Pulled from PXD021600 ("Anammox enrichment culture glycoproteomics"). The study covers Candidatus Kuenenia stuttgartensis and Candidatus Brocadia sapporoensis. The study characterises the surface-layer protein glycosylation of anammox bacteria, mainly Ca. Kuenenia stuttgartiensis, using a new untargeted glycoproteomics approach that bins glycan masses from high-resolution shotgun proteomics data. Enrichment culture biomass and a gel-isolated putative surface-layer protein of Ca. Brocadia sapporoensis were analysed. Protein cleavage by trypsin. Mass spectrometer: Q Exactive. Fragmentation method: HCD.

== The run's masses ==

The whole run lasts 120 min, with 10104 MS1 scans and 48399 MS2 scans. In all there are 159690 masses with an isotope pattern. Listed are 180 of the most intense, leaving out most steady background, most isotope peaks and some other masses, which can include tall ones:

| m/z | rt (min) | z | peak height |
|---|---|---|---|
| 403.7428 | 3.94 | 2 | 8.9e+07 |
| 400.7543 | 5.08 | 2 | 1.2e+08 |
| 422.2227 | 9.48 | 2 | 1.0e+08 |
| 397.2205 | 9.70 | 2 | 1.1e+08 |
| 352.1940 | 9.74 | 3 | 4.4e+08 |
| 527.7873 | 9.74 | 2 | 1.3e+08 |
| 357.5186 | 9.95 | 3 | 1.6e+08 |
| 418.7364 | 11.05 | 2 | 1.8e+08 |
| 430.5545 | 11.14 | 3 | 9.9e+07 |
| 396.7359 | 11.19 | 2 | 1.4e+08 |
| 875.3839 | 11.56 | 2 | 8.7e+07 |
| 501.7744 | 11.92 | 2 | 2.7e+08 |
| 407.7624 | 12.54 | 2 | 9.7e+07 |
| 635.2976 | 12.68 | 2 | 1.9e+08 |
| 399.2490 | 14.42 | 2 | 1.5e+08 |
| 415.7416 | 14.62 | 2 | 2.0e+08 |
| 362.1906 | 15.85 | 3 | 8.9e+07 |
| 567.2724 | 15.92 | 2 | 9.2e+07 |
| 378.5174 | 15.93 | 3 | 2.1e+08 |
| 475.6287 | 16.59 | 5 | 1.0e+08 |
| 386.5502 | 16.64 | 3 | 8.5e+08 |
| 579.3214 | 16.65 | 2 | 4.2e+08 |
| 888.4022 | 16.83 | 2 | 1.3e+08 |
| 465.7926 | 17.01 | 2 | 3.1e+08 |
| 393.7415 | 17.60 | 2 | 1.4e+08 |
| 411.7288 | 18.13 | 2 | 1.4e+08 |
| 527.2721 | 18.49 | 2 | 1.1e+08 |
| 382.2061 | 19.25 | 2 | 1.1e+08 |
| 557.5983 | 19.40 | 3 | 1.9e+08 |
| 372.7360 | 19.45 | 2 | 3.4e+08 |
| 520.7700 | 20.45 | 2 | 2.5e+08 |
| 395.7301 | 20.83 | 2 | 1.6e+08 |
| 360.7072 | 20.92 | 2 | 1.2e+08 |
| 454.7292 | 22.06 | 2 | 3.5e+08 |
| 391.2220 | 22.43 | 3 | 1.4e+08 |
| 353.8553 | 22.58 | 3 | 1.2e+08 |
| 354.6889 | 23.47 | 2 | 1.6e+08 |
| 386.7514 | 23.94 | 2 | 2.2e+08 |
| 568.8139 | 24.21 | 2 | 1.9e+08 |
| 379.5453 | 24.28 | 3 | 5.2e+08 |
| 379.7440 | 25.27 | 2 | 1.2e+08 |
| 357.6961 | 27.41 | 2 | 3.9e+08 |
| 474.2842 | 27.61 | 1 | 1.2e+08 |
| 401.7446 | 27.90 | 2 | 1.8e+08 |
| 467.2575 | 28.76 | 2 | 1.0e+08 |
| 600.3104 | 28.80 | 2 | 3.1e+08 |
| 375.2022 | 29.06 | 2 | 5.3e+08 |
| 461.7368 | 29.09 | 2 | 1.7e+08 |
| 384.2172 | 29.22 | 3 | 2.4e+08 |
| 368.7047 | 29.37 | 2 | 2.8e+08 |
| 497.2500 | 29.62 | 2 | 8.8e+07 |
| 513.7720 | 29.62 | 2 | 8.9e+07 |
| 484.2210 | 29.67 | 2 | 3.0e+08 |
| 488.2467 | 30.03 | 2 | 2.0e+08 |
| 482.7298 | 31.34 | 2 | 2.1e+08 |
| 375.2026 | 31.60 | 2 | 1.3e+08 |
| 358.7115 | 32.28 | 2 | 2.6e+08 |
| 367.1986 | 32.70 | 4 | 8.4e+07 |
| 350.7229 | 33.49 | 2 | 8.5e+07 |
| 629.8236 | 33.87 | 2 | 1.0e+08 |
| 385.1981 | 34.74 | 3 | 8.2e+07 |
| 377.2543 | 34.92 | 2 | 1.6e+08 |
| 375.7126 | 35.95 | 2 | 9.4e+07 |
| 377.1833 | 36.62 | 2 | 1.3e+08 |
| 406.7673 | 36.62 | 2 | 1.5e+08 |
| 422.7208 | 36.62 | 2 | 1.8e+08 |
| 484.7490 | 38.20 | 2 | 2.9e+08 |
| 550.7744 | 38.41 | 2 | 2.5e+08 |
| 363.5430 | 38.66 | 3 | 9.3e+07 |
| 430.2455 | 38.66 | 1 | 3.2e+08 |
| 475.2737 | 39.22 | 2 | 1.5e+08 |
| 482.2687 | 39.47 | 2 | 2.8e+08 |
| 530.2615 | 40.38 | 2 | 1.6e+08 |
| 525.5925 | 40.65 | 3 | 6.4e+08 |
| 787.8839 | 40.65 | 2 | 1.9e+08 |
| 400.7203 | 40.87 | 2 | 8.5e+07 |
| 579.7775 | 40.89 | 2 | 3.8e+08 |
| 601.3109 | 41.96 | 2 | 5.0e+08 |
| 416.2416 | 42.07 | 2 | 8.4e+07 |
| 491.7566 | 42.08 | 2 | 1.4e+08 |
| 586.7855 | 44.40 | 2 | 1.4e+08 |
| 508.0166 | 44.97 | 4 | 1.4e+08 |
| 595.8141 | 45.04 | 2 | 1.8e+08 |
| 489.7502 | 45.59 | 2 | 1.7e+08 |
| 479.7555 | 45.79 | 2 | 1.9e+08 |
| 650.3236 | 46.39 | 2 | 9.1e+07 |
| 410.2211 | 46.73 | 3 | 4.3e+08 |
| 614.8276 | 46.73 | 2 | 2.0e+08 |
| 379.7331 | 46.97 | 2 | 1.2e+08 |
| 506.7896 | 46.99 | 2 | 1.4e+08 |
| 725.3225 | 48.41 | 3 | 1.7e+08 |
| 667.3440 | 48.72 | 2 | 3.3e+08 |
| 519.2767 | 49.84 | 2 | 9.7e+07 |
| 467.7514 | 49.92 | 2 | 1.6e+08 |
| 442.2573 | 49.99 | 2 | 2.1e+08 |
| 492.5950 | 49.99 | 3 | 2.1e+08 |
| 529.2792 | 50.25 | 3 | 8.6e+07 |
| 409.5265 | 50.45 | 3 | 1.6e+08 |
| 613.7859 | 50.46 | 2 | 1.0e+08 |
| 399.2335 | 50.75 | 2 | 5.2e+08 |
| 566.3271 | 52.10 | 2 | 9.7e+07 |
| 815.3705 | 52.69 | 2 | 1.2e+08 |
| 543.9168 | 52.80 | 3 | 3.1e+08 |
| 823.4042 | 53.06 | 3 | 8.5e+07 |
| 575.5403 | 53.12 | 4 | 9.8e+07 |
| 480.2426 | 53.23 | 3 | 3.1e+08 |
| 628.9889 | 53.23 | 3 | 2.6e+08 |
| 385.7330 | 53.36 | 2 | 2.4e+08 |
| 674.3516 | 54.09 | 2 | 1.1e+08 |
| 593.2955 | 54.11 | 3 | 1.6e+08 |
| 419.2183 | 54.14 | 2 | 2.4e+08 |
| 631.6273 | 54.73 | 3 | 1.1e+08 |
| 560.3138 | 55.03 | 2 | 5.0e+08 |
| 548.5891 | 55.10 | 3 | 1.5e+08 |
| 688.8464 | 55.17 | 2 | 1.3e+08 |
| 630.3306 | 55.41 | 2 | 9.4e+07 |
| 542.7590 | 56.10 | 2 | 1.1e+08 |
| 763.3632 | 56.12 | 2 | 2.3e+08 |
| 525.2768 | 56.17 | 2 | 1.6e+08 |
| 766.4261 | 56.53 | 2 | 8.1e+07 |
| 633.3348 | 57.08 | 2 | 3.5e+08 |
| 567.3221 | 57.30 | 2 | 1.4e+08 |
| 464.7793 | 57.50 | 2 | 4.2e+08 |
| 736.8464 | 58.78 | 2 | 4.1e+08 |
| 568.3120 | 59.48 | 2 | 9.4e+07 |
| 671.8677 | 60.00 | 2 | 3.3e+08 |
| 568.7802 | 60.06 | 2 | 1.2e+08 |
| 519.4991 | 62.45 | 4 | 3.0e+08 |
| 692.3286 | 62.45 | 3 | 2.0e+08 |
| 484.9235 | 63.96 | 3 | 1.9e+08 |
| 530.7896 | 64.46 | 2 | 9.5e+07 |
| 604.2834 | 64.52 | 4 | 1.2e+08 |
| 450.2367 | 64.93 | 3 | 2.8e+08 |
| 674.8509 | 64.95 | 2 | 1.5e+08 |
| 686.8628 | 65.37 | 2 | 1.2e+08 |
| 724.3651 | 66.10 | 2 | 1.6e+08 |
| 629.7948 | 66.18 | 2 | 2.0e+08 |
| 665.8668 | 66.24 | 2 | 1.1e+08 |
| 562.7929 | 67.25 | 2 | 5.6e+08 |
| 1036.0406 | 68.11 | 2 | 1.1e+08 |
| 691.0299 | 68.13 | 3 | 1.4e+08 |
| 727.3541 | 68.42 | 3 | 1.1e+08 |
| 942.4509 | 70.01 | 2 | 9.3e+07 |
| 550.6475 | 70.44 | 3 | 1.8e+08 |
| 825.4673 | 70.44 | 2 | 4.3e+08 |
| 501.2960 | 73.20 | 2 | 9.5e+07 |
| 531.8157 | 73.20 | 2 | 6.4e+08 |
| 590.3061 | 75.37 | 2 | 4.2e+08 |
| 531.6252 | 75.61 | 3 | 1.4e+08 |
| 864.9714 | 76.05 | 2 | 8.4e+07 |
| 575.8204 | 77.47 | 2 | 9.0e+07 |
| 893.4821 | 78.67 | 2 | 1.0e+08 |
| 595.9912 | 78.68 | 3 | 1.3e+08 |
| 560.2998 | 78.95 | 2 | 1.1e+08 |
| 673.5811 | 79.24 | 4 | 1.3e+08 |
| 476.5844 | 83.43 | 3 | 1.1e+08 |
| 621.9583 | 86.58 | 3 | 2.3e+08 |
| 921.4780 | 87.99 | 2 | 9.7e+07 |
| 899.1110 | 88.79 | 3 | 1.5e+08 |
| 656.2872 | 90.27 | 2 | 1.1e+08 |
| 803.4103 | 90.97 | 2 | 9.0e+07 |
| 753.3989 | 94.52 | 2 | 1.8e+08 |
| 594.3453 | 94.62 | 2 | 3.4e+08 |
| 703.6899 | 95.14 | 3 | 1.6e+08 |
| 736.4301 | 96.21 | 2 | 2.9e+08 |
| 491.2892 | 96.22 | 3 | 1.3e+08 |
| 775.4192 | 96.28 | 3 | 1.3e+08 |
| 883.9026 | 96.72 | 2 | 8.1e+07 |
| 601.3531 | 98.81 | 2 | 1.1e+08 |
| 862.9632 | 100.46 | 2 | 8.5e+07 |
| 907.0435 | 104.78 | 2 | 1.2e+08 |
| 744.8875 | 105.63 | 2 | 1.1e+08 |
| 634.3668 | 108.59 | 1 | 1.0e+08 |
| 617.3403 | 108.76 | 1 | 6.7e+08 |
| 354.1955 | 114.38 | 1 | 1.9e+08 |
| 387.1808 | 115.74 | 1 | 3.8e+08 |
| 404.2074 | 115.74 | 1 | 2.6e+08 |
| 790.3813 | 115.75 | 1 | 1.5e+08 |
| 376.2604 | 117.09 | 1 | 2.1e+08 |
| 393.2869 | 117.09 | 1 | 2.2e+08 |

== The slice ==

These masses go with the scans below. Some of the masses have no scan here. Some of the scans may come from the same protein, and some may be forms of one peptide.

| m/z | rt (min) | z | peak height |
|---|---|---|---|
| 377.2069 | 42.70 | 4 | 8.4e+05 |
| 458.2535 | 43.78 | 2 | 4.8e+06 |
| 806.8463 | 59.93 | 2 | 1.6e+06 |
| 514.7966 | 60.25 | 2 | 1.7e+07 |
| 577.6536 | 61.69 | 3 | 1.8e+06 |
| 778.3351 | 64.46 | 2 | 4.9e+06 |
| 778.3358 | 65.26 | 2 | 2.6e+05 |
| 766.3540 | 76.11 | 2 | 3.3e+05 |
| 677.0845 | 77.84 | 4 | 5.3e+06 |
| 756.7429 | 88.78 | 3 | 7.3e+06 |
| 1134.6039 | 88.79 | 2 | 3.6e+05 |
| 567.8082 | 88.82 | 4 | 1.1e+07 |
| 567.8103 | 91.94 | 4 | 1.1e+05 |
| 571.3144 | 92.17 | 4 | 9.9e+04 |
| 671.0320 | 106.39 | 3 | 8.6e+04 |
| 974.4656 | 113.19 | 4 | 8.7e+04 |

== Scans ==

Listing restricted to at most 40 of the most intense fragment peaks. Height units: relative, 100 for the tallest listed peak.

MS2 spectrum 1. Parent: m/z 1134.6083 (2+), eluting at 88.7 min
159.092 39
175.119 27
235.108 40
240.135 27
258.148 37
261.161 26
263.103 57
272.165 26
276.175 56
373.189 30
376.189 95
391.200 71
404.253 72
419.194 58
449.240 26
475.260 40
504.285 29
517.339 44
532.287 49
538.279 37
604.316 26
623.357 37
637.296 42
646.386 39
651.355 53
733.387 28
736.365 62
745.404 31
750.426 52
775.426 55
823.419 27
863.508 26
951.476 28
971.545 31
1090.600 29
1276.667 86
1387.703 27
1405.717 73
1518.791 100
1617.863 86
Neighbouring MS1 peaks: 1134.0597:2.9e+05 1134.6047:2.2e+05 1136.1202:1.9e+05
Assignment: FKDFIVLEGETTIEEIKEK [near certain]
Peak annotations: 235.108: DF-28 internal | 258.148: y2-18 | 261.161: FI internal | 263.103: DF internal | 276.175: b2 | 373.189: b3-18 | 376.189: DFI internal | 391.200: b3 | 404.253: y3 | 475.260: DFIV internal | 504.285: KDFI internal | 517.339: y4 | 538.279: b4 | 623.357: a5 | 646.386: y5 | 651.355: b5 | 733.387: b6-17 | 750.426: b6 | 775.426: y6 | 863.508: b7 | 971.545: y8-18 | 1090.600: y9 | 1276.667: y11 | 1387.703: y12-18 | 1405.717: y12 | 1518.791: y13 | 1617.863: y14

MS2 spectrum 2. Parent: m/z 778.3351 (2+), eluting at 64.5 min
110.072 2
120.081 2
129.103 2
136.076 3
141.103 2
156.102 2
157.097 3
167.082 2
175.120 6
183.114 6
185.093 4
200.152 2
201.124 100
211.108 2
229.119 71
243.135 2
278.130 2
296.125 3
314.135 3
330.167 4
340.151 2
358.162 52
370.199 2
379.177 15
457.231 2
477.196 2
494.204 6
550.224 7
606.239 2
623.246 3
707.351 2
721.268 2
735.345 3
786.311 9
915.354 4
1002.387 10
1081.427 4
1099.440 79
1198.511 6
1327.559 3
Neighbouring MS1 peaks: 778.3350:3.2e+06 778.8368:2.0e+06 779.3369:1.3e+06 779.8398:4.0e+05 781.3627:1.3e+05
Assignment: DIEVPSEYEDTCR [near certain]
Peak annotations: 136.076: immonium Y | 157.097: PS-28 internal | 167.082: PS-18 internal | 175.120: y1 | 185.093: PS internal | 201.124: a2 | 211.108: b2-18 | 229.119: b2 | 243.135: IE internal | 278.130: y2 | 296.125: PSE-18 internal | 314.135: PSE internal | 330.167: a3 | 340.151: b3-18 | 358.162: b3 | 379.177: y3 | 457.231: b4 | 494.204: y4 | 550.224: y9(2+) | 606.239: PSEYE internal | 623.246: y5 | 721.268: PSEYED internal | 786.311: y6 | 915.354: y7 | 1002.387: y8 | 1081.427: y9-18 | 1099.440: y9 | 1198.511: y10 | 1327.559: y11

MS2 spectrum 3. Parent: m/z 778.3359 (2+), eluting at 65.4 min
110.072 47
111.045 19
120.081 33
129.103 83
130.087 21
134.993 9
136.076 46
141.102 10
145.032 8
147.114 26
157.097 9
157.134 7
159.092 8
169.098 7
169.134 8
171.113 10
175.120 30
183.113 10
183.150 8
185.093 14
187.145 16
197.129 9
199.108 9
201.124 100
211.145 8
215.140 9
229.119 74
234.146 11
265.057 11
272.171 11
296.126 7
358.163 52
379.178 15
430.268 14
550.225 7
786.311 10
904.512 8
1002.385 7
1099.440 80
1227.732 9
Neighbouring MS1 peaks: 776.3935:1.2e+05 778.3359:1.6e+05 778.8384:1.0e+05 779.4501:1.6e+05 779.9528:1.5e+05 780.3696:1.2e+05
The same precursor as scan 2. Shared peaks include that scan's b2, b3, y1, y3, y6, y8, y9 and y9(2+).
Assignment: DIEVPSEYEDTCR [near certain]
Peak annotations: 136.076: immonium Y | 157.097: PS-28 internal | 169.134: VP-28 internal | 175.120: y1 | 185.093: PS internal | 197.129: VP internal | 201.124: a2 | 229.119: b2 | 358.163: b3 | 379.178: y3 | 550.225: y9(2+) | 786.311: y6 | 1002.385: y8 | 1099.440: y9

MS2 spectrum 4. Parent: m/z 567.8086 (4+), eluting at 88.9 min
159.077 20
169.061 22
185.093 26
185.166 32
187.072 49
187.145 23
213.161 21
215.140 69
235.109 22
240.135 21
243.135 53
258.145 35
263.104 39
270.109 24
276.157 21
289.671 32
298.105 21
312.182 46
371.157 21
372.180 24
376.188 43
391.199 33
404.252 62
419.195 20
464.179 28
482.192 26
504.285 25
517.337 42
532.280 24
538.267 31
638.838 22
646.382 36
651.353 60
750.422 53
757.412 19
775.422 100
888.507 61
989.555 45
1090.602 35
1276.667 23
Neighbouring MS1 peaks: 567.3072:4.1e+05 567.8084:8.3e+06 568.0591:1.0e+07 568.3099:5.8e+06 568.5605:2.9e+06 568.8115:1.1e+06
The same neutral mass as scan 1, at another charge and at about the same time. Recurring here: scan 1's b5, b6, y3, y4, y5, y6, y9 and y11.
Assignment: FKDFIVLEGETTIEEIKEK [near certain]
Peak annotations: 159.077: EG-28 internal | 169.061: EG-18 internal | 185.166: IV-28 internal | 187.072: EG internal | 187.145: TI-28 internal | 213.161: IV internal | 215.140: TI internal | 235.109: DF-28 internal | 243.135: LE internal | 258.145: y2-18 | 263.104: DF internal | 276.157: y2 | 372.180: IEE internal | 376.188: DFI internal | 391.199: b3 | 404.252: y3 | 504.285: KDFI internal | 517.337: y4 | 538.267: b4 | 638.838: y11(2+) | 646.382: y5 | 651.353: b5 | 750.422: b6 | 757.412: y6-18 | 775.422: y6 | 888.507: y7 | 989.555: y8 | 1090.602: y9 | 1276.667: y11

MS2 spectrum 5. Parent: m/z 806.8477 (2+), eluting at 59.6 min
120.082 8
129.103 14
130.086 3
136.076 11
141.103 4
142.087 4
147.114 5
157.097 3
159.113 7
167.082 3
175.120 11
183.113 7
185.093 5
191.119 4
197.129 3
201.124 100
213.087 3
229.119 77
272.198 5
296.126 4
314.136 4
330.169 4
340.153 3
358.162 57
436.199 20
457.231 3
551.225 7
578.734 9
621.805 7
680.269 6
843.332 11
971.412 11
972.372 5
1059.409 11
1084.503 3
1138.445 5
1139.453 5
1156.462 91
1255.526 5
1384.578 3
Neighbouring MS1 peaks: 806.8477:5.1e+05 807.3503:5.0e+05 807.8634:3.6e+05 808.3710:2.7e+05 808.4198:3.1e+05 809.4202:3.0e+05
Relative to scan 3, the neutral mass is about 57.02 Da heavier. Shared peaks include scan 3's b2, b3 and y1. Moved by the same mass, divided by the ion's charge: that scan's y3 to 436.199, y6 to 843.332, y8 to 1059.409, y9 to 1156.462, y9(2+) to 578.734.
Assignment: DIEVPSEYEDTC[+57.0215]R [near certain]
Peak annotations: 136.076: immonium Y | 157.097: PS-28 internal | 167.082: PS-18 internal | 175.120: y1 | 185.093: PS internal | 197.129: VP internal | 201.124: a2 | 229.119: b2 | 296.126: PSE-18 internal | 314.136: PSE internal | 330.169: a3 | 340.153: b3-18 | 358.162: b3 | 436.199: y3 | 457.231: b4 | 551.225: y4 | 578.734: y9(2+) | 680.269: y5 | 843.332: y6 | 972.372: y7 | 1059.409: y8 | 1138.445: y9-18 | 1139.453: y9-18 isotope | 1156.462: y9 | 1255.526: y10 | 1384.578: y11

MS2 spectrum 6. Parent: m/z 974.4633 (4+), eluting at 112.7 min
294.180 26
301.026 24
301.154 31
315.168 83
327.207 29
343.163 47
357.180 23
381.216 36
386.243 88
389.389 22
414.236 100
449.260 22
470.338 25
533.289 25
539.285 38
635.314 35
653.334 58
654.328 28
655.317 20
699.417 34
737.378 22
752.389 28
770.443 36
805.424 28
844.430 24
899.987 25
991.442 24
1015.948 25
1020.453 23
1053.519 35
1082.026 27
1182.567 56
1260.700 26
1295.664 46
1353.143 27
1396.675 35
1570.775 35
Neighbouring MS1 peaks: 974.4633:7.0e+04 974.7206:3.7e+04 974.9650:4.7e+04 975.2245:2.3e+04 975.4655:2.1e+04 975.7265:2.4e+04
Assignment: no reliable match

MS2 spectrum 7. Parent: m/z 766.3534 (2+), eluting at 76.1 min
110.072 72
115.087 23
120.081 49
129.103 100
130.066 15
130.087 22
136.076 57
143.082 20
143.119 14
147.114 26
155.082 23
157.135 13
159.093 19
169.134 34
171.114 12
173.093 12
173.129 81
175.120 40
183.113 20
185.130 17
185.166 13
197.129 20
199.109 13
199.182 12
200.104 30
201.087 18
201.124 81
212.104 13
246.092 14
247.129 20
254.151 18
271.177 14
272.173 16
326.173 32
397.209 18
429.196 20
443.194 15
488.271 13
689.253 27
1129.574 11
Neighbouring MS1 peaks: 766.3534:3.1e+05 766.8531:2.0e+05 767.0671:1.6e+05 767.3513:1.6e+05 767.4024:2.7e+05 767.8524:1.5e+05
Assignment: QAAEEC[+57.0215]PVEAISLD [toss-up]
Peak annotations: 200.104: b2 | 247.129: y2 | 689.253: b6

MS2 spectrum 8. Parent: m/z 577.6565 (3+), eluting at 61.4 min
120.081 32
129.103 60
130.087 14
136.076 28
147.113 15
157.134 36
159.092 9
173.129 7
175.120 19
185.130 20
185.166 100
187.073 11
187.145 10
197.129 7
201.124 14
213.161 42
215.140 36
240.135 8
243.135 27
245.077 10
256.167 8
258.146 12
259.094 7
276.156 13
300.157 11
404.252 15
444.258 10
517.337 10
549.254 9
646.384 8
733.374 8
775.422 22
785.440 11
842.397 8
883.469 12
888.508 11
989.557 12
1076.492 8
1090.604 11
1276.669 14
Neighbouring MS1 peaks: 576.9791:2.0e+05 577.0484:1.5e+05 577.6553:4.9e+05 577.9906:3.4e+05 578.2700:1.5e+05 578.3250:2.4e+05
Relative to scan 1, this peptide measures about 537.25 Da lighter. Recurring here: scan 1's y3, y4, y5, y6, y9 and y11.
Assignment: IVLEGETTIEEIKEK [near certain]
Peak annotations: 129.103: y1-18 | 130.087: y1-17 | 147.113: y1 | 185.166: a2 | 187.073: EG internal | 187.145: TI-28 internal | 197.129: TI-18 internal | 213.161: b2 | 215.140: TI internal | 243.135: LE internal | 258.146: y2-18 | 259.094: EE internal | 276.156: y2 | 300.157: LEG internal | 404.252: y3 | 517.337: y4 | 646.384: y5 | 775.422: y6 | 888.508: y7 | 989.557: y8 | 1090.604: y9 | 1276.669: y11

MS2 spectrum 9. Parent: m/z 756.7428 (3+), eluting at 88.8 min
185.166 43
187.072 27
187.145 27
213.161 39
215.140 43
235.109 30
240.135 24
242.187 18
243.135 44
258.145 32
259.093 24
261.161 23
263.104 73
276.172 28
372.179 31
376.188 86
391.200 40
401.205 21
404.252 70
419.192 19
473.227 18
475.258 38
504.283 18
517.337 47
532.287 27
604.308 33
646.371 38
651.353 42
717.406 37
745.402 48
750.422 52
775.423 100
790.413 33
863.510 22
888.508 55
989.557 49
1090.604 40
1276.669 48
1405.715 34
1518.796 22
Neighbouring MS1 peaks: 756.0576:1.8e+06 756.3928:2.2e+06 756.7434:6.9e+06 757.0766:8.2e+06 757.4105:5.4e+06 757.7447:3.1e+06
Same neutral mass as scan 4, in a different charge state and at about the same time. Recurring here: scan 4's b6, y3, y4, y6, y7, y8, y9 and y11.
Assignment: FKDFIVLEGETTIEEIKEK [near certain]
Peak annotations: 185.166: IV-28 internal | 187.072: EG internal | 187.145: TI-28 internal | 213.161: IV internal | 215.140: TI internal | 235.109: DF-28 internal | 242.187: IK internal | 243.135: LE internal | 258.145: y2-18 | 259.093: EE internal | 261.161: FI internal | 263.104: DF internal | 276.172: b2 | 372.179: IEE internal | 376.188: DFI internal | 391.200: b3 | 404.252: y3 | 473.227: TIEE internal | 475.258: DFIV internal | 504.283: KDFI internal | 517.337: y4 | 651.353: b5 | 750.422: b6 | 775.423: y6 | 863.510: b7 | 888.508: y7 | 989.557: y8 | 1090.604: y9 | 1276.669: y11 | 1405.715: y12 | 1518.796: y13

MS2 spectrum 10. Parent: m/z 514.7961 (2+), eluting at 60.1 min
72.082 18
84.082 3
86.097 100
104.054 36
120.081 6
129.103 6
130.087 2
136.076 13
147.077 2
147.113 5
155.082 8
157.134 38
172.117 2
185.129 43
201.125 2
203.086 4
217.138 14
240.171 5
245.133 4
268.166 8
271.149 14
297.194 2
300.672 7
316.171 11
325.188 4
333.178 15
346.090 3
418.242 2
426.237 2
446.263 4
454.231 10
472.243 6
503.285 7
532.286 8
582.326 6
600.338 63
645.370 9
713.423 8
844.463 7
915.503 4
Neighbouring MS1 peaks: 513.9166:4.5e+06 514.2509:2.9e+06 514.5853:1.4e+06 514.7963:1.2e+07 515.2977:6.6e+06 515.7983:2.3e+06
Assignment: LAMLPGIGEK [near certain]
Peak annotations: 84.082: immonium K-17 | 86.097: immonium L/I | 104.054: immonium M | 129.103: y1-18 | 130.087: y1-17 | 147.113: y1 | 155.082: PG internal | 157.134: a2 | 185.129: b2 | 203.086: AM internal | 217.138: ML-28 internal | 245.133: ML internal | 268.166: LPG internal | 300.672: y6(2+) | 316.171: b3 | 325.188: PGIG internal | 333.178: y3 | 446.263: y4 | 454.231: PGIGE internal | 503.285: y5 | 582.326: y6-18 | 600.338: y6 | 713.423: y7 | 844.463: y8 | 915.503: y9

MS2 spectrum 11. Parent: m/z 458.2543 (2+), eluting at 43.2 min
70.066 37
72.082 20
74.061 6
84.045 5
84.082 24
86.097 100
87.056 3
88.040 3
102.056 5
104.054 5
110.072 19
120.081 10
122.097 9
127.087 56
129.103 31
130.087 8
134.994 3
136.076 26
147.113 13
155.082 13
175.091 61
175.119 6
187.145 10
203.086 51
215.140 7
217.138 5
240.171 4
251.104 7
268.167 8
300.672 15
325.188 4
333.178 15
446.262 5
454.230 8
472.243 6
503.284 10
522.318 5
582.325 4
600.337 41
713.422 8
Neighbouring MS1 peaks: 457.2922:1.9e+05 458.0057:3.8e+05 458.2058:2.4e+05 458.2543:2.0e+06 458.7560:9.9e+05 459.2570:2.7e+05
Against scan 10, the neutral mass is about 113.08 Da lighter. Recurring here: scan 10's y1, y3, y4, y5, y6, y6(2+) and y7. Moved by the same mass: scan 10's b3 to 203.086 (b2 here).
Assignment: AMLPGIGEK [near certain]
Peak annotations: 70.066: immonium P | 84.045: immonium E-18 | 84.082: immonium K-17 | 86.097: immonium L/I | 102.056: immonium E | 104.054: immonium M | 127.087: PG-28 internal | 129.103: y1-18 | 130.087: y1-17 | 147.113: y1 | 155.082: PG internal | 175.091: a2 | 203.086: b2 | 268.167: LPG internal | 300.672: y6(2+) | 325.188: PGIG internal | 333.178: y3 | 446.262: y4 | 454.230: PGIGE internal | 503.284: y5 | 582.325: y6-18 | 600.337: y6 | 713.422: y7

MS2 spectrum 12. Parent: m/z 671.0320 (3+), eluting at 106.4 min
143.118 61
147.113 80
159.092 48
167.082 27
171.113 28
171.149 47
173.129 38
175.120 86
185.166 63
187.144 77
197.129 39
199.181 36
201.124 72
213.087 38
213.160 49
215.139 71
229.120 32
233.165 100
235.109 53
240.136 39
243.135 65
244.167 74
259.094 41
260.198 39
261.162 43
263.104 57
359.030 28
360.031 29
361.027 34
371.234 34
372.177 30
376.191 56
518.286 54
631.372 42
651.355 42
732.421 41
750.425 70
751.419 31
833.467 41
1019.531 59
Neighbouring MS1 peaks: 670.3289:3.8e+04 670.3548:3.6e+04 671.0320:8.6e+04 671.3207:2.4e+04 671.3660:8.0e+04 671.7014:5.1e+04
Relative to scan 1, the neutral mass is about 257.13 Da lighter. Recurring here: scan 1's b5 and b6. Moved by the same mass: that scan's y6 to 518.286 (y4 here), y9 to 833.467 (y7 here), y11 to 1019.531 (y9 here).
Assignment: FKDFIVLEGETTIEEIK [near certain]
Peak annotations: 147.113: y1 | 260.198: y2 | 371.234: y3-18 | 372.177: IEE internal | 376.191: DFI internal | 518.286: y4 | 631.372: y5 | 651.355: b5 | 732.421: y6 | 750.425: b6 | 833.467: y7 | 1019.531: y9

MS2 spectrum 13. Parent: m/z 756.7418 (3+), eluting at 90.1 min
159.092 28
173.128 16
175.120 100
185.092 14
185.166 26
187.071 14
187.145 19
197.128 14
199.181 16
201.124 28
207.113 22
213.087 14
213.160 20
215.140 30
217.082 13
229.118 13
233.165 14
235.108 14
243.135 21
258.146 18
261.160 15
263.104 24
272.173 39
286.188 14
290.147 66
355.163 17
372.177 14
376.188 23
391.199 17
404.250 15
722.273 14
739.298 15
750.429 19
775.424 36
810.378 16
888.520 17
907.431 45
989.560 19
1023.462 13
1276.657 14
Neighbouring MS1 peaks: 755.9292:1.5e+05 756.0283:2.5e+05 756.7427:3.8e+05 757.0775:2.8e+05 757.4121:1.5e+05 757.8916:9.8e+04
Same neutral mass as scan 1, in a different charge state. The peaks in common include that scan's b3, b6, y3, y6 and y11.
Assignment: FKDFIVLEGETTIEEIKEK [very likely]
Peak annotations: 258.146: y2-18 | 391.199: b3 | 404.250: y3 | 750.429: b6 | 775.424: y6 | 888.520: y7 | 989.560: y8 | 1276.657: y11

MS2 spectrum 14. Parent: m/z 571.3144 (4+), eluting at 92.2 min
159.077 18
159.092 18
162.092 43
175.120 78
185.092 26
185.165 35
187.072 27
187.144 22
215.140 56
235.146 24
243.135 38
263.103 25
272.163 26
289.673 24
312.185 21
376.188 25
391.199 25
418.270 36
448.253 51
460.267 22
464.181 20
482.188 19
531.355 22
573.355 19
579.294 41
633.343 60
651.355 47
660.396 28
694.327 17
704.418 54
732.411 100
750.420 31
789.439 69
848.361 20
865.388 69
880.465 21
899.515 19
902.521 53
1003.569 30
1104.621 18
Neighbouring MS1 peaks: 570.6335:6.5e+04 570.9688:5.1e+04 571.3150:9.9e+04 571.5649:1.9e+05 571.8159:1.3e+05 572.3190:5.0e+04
Against scan 9, this peptide measures about 14.02 Da heavier. Shared peaks include that scan's b3, b5 and b6. Moved by the same mass: that scan's y3 to 418.270, y4 to 531.355, y6 to 789.439, y7 to 902.521, y8 to 1003.569.
Assignment: FKDFIVLEGETTIEEIKE[+14.0157]K [likely]
Peak annotations: 272.163: y2-18 | 376.188: DFI internal | 391.199: b3 | 418.270: y3 | 531.355: y4 | 633.343: b5-18 | 651.355: b5 | 660.396: y5 | 732.411: b6-18 | 750.420: b6 | 789.439: y6 | 902.521: y7 | 1003.569: y8 | 1104.621: y9

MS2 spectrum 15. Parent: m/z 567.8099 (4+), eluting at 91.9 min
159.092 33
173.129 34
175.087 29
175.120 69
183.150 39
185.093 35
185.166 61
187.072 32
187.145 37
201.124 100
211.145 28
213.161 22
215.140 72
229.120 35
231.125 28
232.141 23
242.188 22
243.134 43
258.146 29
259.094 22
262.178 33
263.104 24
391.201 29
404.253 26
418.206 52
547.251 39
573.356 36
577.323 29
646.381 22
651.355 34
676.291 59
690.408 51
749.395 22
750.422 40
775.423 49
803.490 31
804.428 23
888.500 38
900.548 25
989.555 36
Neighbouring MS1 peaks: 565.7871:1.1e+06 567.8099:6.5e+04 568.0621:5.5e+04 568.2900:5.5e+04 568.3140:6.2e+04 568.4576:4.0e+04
Same neutral mass as scan 9, at another charge, but 3 min later. Recurring here: that scan's b3, b5, b6, y3, y6, y7 and y8.
Assignment: FKDFIVLEGETTIEEIKEK [very likely]
Peak annotations: 258.146: y2-18 | 391.201: b3 | 404.253: y3 | 646.381: y5 | 651.355: b5 | 750.422: b6 | 775.423: y6 | 888.500: y7 | 989.555: y8

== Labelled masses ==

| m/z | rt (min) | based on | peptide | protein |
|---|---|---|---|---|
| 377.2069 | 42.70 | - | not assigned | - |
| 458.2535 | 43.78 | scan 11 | AMLPGIGEK | Helix-hairpin-helix domain-containing protein (Q1PW28) |
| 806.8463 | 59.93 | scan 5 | DIEVPSEYEDTC[+57.0215]R | frd |
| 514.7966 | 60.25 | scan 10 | LAMLPGIGEK | Helix-hairpin-helix domain-containing protein (Q1PW28) |
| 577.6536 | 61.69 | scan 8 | IVLEGETTIEEIKEK | Helix-hairpin-helix domain-containing protein (Q1PW28) |
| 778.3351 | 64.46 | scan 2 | DIEVPSEYEDTCR | frd |
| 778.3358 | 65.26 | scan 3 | DIEVPSEYEDTCR | frd |
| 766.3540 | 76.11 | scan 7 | QAAEEC[+57.0215]PVEAISLD (uncertain) | frd, if the peptide is right |
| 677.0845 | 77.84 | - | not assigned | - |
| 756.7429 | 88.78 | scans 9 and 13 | FKDFIVLEGETTIEEIKEK | Helix-hairpin-helix domain-containing protein (Q1PW28) |
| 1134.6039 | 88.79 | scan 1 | FKDFIVLEGETTIEEIKEK | Helix-hairpin-helix domain-containing protein (Q1PW28) |
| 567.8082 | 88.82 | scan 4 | FKDFIVLEGETTIEEIKEK | Helix-hairpin-helix domain-containing protein (Q1PW28) |
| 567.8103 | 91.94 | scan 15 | FKDFIVLEGETTIEEIKEK | Helix-hairpin-helix domain-containing protein (Q1PW28) |
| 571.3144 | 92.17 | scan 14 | FKDFIVLEGETTIEEIKE[+14.0157]K (uncertain) | Helix-hairpin-helix domain-containing protein (Q1PW28), if the peptide is right |
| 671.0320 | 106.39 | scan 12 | FKDFIVLEGETTIEEIK | Helix-hairpin-helix domain-containing protein (Q1PW28) |
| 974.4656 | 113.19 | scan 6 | not assigned | - |

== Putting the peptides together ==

- Scans 1, 4, 8, 9, 10, 11, 12, 13 and 15: 5 peptides of Helix-hairpin-helix domain-containing protein (kustc0678, Q1PW28, Kuenenia stuttgartiensis). These scans cover residues 49-58 and 93-111 of its 112 residues. Scan 14 may belong here too.